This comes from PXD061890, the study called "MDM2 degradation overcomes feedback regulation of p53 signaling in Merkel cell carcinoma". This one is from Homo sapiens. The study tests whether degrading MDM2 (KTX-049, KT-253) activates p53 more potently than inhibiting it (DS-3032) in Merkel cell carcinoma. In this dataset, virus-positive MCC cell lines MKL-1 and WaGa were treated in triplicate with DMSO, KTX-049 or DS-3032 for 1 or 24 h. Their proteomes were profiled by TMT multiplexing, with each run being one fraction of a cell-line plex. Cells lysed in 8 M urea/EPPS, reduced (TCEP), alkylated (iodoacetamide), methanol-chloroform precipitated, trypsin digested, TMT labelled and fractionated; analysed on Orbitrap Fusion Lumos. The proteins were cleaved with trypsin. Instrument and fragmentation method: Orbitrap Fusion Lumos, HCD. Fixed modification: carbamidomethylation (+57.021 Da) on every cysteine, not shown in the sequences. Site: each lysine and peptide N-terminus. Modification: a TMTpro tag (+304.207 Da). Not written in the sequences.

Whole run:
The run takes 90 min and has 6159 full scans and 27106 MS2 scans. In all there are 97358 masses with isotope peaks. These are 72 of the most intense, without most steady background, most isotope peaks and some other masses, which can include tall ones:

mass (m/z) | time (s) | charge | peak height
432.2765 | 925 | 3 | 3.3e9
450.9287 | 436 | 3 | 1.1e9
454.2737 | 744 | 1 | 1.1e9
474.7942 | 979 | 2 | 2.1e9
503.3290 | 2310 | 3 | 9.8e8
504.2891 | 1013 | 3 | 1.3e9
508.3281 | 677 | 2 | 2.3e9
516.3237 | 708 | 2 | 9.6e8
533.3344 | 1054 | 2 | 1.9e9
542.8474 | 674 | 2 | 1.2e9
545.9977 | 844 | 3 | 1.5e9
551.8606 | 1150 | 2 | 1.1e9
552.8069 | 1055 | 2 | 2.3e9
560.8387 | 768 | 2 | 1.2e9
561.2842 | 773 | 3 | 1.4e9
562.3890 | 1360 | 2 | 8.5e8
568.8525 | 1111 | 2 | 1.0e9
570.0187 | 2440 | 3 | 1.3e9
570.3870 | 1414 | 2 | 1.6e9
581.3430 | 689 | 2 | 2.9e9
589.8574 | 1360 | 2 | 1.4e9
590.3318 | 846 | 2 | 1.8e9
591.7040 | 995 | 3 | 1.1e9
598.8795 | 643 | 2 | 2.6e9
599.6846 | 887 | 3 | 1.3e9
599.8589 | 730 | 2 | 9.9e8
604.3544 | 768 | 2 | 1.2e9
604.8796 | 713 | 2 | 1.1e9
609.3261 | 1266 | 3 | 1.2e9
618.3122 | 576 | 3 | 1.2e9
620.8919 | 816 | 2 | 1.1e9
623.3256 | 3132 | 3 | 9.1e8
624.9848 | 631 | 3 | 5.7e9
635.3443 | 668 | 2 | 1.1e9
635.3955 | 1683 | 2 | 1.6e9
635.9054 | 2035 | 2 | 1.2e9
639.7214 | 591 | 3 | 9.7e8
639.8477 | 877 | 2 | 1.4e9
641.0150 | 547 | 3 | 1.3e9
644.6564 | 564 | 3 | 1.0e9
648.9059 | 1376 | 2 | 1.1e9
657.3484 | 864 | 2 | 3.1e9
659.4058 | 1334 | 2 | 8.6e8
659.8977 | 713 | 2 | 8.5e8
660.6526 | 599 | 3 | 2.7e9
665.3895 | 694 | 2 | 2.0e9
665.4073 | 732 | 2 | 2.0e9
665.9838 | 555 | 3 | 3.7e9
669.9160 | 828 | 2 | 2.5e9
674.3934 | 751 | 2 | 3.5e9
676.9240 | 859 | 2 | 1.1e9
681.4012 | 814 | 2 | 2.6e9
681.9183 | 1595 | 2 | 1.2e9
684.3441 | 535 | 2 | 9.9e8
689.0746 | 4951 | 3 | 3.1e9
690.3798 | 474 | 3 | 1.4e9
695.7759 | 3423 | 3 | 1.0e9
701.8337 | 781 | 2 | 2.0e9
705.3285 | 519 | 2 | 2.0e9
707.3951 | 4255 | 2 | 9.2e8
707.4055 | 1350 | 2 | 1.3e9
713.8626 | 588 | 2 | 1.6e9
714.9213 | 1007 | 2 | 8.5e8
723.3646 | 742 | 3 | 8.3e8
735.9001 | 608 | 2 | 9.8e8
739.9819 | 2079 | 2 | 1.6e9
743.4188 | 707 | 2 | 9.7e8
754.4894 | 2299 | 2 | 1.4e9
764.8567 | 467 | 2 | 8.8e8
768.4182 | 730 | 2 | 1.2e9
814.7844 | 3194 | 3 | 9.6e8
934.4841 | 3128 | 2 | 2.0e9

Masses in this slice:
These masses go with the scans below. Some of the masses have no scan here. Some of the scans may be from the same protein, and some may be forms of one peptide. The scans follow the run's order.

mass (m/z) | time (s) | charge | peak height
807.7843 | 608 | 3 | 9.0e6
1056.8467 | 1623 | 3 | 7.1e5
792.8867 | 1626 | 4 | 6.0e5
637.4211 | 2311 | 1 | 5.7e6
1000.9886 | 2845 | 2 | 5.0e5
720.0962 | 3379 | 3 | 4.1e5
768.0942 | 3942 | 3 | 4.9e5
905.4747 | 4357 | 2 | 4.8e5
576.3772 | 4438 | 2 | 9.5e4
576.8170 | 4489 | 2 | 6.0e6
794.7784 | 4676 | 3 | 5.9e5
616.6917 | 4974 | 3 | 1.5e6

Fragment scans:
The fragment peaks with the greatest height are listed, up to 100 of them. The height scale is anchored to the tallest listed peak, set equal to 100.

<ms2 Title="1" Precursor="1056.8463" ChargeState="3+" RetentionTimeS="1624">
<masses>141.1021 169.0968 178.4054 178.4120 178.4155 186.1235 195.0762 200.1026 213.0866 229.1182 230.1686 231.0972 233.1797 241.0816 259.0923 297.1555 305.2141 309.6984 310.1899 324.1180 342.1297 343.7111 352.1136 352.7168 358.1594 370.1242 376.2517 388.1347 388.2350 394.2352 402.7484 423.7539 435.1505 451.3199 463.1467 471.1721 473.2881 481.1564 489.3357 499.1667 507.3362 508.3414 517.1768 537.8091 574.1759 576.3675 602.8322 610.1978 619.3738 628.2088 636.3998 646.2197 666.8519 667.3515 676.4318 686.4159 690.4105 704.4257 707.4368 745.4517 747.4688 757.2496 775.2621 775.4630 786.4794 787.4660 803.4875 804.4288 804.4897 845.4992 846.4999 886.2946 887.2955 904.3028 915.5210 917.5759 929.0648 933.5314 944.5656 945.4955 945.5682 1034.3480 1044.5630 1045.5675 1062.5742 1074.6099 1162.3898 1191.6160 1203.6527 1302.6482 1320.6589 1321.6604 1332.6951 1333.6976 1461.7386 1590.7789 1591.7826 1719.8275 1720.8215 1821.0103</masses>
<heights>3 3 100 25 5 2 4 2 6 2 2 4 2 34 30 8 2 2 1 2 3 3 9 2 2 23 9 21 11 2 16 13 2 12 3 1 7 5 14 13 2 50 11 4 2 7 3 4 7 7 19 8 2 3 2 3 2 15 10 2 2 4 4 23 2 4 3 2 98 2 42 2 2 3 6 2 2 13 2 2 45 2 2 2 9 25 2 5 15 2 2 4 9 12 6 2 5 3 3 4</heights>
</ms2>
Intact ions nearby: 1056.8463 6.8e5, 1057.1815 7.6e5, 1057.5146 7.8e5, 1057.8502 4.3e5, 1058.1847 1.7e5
Proposed peptide: ALSQAAVEEEEEEEEEEEPAQGK (99%)
Annotation: y_1+ (451.32) | y_2+ (508.34) | y_3+ (636.40) | y_4+ (707.44) | y_5+ (804.49) | y_5++ (402.75) | y_6+ (933.53) | y_7+ (1062.57) | y_8+ (1191.62) | y_9+ (1320.66) | b_1+ (376.25) | b_2+ (489.34) | b_3+ (576.37) | b_4+ (704.43) | b_5+ (775.46) | b_6+ (846.50) | b_7+ (945.57) | b_8+ (1074.61) | b_9+ (1203.65) | b_10+ (1332.70) | b_11+ (1461.74) | b_12+ (1590.78) | b_13+ (1719.83) | y_3-NH3+ (619.37) | y_3-NH3++ (310.19) | y_4-NH3+ (690.41) | y_5-NH3+ (787.47) | y_5-NH3++ (394.24) | y_6-H2O+ (915.52) | y_7-H2O+ (1044.56) | y_9-H2O+ (1302.65) | b_4-H2O+ (686.42) | a_4+ (676.43) | a_5+ (747.47) | a_7+ (917.58) | int. PA-CO (141.10) | int. PA (169.10) | int. QA (200.10) | int. VE (229.12) | int. EE-CO (231.10) | int. EE-H2O (241.08) | int. EE (259.09) | int. PAQ (297.16) | int. VEE (358.16) | int. EEE-H2O (370.12) | int. EEE (388.13) | int. EEEE (517.18) | cleaved tag (305.21) | y_7-H2O+ isotope (1045.57) | b_10+ isotope (1333.70) | b_13+ isotope (1720.82)

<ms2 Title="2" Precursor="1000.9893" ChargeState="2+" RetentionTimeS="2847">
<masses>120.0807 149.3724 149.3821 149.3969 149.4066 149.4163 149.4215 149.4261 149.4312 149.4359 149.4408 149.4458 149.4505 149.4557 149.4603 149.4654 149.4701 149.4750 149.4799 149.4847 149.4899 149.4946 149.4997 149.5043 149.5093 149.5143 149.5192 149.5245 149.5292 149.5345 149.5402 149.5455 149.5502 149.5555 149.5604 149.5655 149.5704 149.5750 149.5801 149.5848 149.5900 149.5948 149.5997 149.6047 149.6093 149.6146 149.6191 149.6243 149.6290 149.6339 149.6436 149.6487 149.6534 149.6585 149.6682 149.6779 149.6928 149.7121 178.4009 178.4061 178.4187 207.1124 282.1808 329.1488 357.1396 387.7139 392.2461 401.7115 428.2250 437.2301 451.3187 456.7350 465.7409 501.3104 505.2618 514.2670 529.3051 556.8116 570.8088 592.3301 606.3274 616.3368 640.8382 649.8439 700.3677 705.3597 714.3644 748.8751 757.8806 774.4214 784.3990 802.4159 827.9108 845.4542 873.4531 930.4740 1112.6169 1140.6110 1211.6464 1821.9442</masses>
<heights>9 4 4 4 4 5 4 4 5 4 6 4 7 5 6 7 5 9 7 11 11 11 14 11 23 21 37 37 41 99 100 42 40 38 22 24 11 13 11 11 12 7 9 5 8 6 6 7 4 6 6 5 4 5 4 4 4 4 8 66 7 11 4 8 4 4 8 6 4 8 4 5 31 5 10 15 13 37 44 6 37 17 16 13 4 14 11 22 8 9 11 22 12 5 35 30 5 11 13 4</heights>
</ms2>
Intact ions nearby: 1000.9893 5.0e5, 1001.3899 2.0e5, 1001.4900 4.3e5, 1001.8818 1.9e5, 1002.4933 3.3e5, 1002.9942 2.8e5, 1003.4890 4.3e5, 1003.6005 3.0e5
Proposed peptide: SHSWAGPLASESASFY (99%)
Annotation: y_2+ (329.15) | b_1+ (392.25) | b_2+ (529.31) | b_3+ (616.34) | b_4+ (802.42) | b_5+ (873.45) | b_6+ (930.47) | b_8+ (1140.61) | b_8++ (570.81) | b_9+ (1211.65) | b_9++ (606.33) | b_10++ (649.84) | b_11++ (714.36) | b_12++ (757.88) | b_4-H2O+ (784.40) | b_10-H2O++ (640.84) | b_11-H2O++ (705.36) | b_12-H2O++ (748.88) | b_14-H2O++ (827.91) | a_2+ (501.31) | a_4+ (774.42) | a_5+ (845.45) | a_8+ (1112.62) | int. PLA (282.18) | immonium F (120.08)

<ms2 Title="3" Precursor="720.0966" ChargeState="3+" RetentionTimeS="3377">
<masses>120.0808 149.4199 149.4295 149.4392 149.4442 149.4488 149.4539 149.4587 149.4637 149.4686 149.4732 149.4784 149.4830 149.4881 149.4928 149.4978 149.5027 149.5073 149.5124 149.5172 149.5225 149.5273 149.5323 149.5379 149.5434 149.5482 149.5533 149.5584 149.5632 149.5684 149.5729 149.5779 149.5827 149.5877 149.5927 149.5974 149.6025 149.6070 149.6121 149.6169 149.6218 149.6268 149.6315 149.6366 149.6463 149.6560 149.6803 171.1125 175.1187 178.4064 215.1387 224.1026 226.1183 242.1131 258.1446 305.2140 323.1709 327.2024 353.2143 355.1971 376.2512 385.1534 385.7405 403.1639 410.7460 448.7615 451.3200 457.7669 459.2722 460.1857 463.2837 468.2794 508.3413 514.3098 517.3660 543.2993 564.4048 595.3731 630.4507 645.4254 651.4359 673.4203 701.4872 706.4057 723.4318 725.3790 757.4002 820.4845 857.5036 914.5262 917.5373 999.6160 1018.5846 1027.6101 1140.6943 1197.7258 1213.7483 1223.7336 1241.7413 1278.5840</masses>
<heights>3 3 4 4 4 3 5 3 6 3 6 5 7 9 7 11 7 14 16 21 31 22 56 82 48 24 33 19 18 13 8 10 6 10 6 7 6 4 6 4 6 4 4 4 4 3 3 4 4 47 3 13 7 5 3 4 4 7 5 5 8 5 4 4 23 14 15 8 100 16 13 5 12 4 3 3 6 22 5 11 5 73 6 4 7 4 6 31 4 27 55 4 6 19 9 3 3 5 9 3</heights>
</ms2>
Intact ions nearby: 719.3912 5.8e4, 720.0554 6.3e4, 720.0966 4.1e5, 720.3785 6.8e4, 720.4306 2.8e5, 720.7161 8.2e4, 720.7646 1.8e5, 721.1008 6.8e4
Proposed peptide: ASPLPSGLLTPPQSGK (99%)
Annotation: y_1+ (451.32) | y_2+ (508.34) | y_3+ (595.37) | y_4+ (723.43) | y_5+ (820.48) | y_5++ (410.75) | y_6+ (917.54) | y_6++ (459.27) | y_7+ (1018.58) | b_1+ (376.25) | b_2+ (463.28) | b_4+ (673.42) | b_6+ (857.50) | b_7+ (914.53) | b_8+ (1027.61) | b_9+ (1140.69) | b_10+ (1241.74) | y_4-NH3+ (706.41) | y_4-H2O++ (353.21) | b_10-H2O+ (1223.73) | a_4+ (645.43) | a_8+ (999.62) | a_10+ (1213.75) | int. PSG-H2O (224.10) | int. PSG (242.11) | int. SGL (258.14) | int. PPQ (323.17) | int. LPSG (355.20) | int. PSGLL (468.28) | cleaved tag (305.21)

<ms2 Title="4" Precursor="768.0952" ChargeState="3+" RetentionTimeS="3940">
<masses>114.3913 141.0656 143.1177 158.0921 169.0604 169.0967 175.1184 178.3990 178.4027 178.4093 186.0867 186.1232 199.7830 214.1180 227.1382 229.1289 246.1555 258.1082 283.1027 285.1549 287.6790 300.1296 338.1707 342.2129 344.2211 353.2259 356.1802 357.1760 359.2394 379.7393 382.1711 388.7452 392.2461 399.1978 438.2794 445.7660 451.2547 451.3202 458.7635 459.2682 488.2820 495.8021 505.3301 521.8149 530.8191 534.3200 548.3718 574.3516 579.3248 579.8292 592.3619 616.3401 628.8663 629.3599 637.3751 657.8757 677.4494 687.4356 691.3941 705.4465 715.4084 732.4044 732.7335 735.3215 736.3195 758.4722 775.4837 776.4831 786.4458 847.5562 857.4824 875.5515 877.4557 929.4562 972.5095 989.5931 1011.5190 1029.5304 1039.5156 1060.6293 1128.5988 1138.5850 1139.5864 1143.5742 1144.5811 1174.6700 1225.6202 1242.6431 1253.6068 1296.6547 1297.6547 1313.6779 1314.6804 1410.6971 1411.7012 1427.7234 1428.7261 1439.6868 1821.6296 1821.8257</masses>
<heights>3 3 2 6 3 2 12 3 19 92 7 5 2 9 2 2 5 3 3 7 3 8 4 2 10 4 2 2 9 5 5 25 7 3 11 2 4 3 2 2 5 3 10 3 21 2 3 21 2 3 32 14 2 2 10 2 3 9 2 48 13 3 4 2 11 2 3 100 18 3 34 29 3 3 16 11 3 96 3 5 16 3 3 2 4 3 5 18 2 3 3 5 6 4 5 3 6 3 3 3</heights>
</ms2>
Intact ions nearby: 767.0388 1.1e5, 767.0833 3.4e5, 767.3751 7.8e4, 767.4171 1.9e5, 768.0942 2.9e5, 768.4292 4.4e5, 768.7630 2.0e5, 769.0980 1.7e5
Proposed peptide: SLSLAVNANVGDAAVQELAR (99%)
Annotation: y_1+ (175.12) | y_2+ (246.16) | y_3+ (359.24) | y_4+ (488.28) | y_5+ (616.34) | y_6+ (715.41) | y_7+ (786.45) | y_8+ (857.48) | y_9+ (972.51) | y_10+ (1029.53) | y_11+ (1128.60) | y_12+ (1242.64) | y_13+ (1313.68) | y_14+ (1427.72) | b_1+ (392.25) | b_2+ (505.33) | b_3+ (592.36) | b_4+ (705.45) | b_5+ (776.48) | b_6+ (875.55) | b_7+ (989.59) | b_8+ (1060.63) | b_9+ (1174.67) | y_1-NH3+ (158.09) | y_2-NH3+ (229.13) | y_3-NH3+ (342.21) | y_10-H2O+ (1011.52) | y_12-NH3+ (1225.62) | y_13-NH3+ (1296.65) | y_14-NH3+ (1410.70) | b_3-H2O+ (574.35) | b_4-H2O+ (687.44) | b_5-H2O+ (758.47) | a_4+ (677.45) | a_6+ (847.56) | int. NA (186.09) | int. VN-CO (186.12) | int. VN (214.12) | int. QE (258.11) | int. AVN (285.15) | int. NAN (300.13) | int. VQE (357.18) | int. VNAN (399.20) | y_13-NH3+ isotope (1297.65) | y_13+ isotope (1314.68) | y_14-NH3+ isotope (1411.70)

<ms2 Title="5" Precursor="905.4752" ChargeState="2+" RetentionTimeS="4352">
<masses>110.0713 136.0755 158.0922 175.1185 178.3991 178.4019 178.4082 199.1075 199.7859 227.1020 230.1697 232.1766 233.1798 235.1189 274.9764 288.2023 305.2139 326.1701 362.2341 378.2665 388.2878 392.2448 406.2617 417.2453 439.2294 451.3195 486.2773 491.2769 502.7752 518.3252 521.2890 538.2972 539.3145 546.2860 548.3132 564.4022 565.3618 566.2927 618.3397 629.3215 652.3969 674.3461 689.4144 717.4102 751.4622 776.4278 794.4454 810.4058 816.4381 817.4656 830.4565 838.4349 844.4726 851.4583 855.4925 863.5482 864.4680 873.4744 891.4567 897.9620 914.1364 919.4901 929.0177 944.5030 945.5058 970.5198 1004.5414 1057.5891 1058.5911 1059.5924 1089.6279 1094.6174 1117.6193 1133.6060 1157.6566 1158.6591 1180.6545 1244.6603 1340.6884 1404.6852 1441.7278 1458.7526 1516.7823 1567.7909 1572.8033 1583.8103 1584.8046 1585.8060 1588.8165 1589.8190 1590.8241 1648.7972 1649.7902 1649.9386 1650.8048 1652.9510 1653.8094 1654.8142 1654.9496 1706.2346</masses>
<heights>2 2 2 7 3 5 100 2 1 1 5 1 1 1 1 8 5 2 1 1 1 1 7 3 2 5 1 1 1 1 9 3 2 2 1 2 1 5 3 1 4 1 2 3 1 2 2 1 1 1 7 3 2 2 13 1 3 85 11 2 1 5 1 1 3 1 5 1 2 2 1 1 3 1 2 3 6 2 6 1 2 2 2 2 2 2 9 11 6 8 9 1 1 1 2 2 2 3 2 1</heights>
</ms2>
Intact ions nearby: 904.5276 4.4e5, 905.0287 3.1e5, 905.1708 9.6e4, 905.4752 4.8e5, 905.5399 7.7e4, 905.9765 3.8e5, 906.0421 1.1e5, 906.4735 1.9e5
Proposed peptide: TCPLDLLM[+15.9949]EEIR (90%)
Annotation: y_1+ (175.12) | y_2+ (288.20) | y_3+ (417.25) | y_4+ (546.29) | y_7+ (919.49) | y_10+ (1244.66) | y_11+ (1404.69) | b_1+ (406.26) | b_2+ (566.29) | b_4+ (776.43) | b_5+ (891.46) | b_6+ (1004.54) | b_7+ (1117.62) | y_1-NH3+ (158.09) | y_5-CH4SO+ (629.32) | y_7-CH4SO+ (855.49) | y_8-CH4SO+ (970.52) | y_10-CH4SO+ (1180.65) | y_11-CH4SO+ (1340.69) | b_10-CH4SO+ (1458.75) | a_1+ (378.27) | a_2+ (538.30) | a_7+ (1089.63) | precursor-CH4SO++ (873.47) | cleaved tag (305.21)

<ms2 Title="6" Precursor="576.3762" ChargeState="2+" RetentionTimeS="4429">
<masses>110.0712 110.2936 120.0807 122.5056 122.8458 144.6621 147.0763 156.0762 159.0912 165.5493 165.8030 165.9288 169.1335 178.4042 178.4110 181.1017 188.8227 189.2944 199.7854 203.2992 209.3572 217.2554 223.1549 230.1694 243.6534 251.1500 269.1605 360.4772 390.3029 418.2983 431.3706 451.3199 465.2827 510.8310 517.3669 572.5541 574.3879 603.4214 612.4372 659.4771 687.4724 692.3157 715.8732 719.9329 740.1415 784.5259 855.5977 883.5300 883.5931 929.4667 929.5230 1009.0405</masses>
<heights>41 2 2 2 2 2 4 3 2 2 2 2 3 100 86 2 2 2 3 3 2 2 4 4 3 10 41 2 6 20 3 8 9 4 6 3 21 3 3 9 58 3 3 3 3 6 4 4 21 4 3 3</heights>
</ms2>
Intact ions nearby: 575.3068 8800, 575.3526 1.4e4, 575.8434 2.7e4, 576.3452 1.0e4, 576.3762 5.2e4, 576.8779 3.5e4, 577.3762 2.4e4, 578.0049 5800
Proposed peptide: LVGLPVHL (99%)
Annotation: y_2+ (269.16) | y_4+ (465.28) | b_1+ (418.30) | b_2+ (517.37) | b_3+ (574.39) | b_4+ (687.47) | b_5+ (784.53) | b_6+ (883.59) | b_7++ (510.83) | y_2-H2O+ (251.15) | a_1+ (390.30) | a_4+ (659.48) | a_6+ (855.60) | immonium H (110.07)

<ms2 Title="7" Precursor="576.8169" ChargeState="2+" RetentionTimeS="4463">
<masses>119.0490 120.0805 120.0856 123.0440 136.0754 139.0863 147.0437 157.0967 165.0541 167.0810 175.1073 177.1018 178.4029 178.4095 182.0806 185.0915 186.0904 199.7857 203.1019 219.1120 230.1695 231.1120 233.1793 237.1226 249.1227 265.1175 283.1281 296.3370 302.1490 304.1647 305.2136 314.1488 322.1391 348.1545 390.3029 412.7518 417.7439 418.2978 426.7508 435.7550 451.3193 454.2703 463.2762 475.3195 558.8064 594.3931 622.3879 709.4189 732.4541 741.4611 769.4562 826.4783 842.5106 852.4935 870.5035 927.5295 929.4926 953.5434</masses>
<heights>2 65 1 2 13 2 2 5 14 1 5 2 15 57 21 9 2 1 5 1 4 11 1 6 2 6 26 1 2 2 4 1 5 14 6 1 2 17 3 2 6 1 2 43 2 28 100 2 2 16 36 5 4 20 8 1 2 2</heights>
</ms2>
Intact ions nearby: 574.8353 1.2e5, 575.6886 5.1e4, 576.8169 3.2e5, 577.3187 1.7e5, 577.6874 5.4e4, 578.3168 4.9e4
Proposed peptide: LGFFTTY (99%)
Annotation: y_1+ (182.08) | y_2+ (283.13) | b_1+ (418.30) | b_2+ (475.32) | b_3+ (622.39) | b_4+ (769.46) | b_5+ (870.50) | y_2-H2O+ (265.12) | b_5-H2O+ (852.49) | b_6-H2O+ (953.54) | a_1+ (390.30) | a_3+ (594.39) | a_4+ (741.46) | a_5+ (842.51) | int. TT-CO (175.11) | int. TT-H2O (185.09) | int. TT (203.10) | int. FT-H2O (231.11) | int. FT (249.12) | immonium F (120.08) | immonium Y (136.08) | cleaved tag (305.21)

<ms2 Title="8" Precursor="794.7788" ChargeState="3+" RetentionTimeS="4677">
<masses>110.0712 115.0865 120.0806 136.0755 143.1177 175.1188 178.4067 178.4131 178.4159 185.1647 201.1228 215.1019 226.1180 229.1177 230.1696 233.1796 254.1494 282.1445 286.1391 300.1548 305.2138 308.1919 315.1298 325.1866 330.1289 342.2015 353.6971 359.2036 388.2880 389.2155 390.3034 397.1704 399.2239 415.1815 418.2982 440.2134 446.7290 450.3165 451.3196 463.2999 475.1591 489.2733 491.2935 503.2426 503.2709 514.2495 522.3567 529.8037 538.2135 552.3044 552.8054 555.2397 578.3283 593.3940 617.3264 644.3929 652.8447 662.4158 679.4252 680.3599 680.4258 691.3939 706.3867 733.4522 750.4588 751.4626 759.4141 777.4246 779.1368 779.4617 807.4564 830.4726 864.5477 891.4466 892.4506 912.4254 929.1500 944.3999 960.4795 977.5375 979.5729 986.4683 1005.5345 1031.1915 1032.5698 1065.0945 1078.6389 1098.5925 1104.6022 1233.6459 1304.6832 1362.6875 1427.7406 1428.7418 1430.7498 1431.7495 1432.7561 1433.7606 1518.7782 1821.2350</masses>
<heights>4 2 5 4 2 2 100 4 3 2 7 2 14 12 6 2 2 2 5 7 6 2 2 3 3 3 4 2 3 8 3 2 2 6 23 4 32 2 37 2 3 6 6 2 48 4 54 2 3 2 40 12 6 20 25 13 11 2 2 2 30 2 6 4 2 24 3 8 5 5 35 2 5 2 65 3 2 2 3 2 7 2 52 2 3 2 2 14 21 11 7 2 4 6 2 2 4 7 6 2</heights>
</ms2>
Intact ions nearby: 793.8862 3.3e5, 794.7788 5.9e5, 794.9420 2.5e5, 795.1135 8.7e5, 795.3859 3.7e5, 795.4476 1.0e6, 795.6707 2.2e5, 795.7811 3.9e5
Proposed peptide: ICQADIVEAVDIASAAK (99%)
Annotation: y_1+ (451.32) | y_2+ (522.36) | y_3+ (593.39) | y_4+ (680.43) | y_5+ (751.46) | y_6+ (864.55) | y_7+ (979.57) | y_8+ (1078.64) | b_1+ (418.30) | b_2+ (578.33) | b_3+ (706.39) | b_4+ (777.42) | b_5+ (892.45) | b_6+ (1005.53) | b_7+ (1104.60) | b_8+ (1233.65) | b_9+ (1304.68) | b_11+ (1518.78) | y_4-H2O+ (662.42) | y_5-H2O+ (733.45) | b_4-H2O+ (759.41) | a_1+ (390.30) | a_6+ (977.54) | int. DI-CO (201.12) | int. VD (215.10) | int. DI (229.12) | int. AVD (286.14) | int. ADI (300.15) | int. QAD (315.13) | int. IVE (342.20) | int. ADIV (399.22) | int. EAVD (415.18) | int. CQAD (475.16) | cleaved tag (305.21)

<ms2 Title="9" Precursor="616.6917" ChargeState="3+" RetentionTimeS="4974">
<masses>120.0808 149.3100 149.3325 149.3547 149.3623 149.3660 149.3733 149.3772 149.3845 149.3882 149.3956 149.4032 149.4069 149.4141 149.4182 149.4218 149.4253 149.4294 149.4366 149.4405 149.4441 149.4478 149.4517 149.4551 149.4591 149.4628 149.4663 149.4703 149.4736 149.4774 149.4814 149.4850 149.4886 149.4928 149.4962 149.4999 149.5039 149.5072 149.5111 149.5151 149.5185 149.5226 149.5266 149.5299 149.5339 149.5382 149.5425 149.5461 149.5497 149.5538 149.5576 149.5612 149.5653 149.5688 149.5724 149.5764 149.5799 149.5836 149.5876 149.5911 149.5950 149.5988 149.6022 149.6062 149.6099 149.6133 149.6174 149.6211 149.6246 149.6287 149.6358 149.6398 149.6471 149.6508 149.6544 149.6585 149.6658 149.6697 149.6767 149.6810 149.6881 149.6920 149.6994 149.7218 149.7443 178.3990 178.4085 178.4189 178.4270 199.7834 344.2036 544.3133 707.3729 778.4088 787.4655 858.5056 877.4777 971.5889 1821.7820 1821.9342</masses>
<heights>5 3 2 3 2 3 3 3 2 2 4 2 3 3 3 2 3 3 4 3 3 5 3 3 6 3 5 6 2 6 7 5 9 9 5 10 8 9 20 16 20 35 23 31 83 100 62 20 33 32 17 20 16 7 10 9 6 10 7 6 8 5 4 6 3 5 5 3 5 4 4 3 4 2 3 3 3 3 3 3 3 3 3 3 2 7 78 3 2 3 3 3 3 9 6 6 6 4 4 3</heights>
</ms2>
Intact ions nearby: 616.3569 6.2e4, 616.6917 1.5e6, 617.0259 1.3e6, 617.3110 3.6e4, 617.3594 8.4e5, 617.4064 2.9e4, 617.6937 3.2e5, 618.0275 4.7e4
Proposed peptide: EICAVLAAVTEVIR (90%)
Annotation: y_7+ (787.47) | y_8+ (858.51) | y_9+ (971.59) | b_3+ (707.37) | b_4+ (778.41) | b_5+ (877.48)

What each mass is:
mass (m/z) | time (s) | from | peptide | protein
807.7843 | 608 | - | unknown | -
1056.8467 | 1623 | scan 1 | ALSQAAVEEEEEEEEEEEPAQGK | RRP12
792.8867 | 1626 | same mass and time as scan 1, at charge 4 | ALSQAAVEEEEEEEEEEEPAQGK | RRP12
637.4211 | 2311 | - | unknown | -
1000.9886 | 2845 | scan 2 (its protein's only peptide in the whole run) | SHSWAGPLASESASFY | TMEM102 (rests on one peptide)
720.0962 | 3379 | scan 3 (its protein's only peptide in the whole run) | ASPLPSGLLTPPQSGK | CCNE1 (rests on one peptide)
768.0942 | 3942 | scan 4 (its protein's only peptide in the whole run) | SLSLAVNANVGDAAVQELAR | FBXL15 (rests on one peptide)
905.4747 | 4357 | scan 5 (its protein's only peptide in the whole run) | TCPLDLLM[+15.9949]EEIR | ZBTB40 (rests on one peptide)
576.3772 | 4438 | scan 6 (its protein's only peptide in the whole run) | LVGLPVHL | C6orf136 (rests on one peptide)
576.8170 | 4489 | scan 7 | LGFFTTY | RRP12
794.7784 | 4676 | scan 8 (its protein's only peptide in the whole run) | ICQADIVEAVDIASAAK | WDR46 (rests on one peptide)
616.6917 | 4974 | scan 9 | EICAVLAAVTEVIR | RRP12

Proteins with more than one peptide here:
- Scans 1, 7 and 9: 3 peptides of RRP12-like protein (RRP12, Q5JTH9). These scans cover residues 123-136, 582-588 and 1047-1069 of its 1297 residues.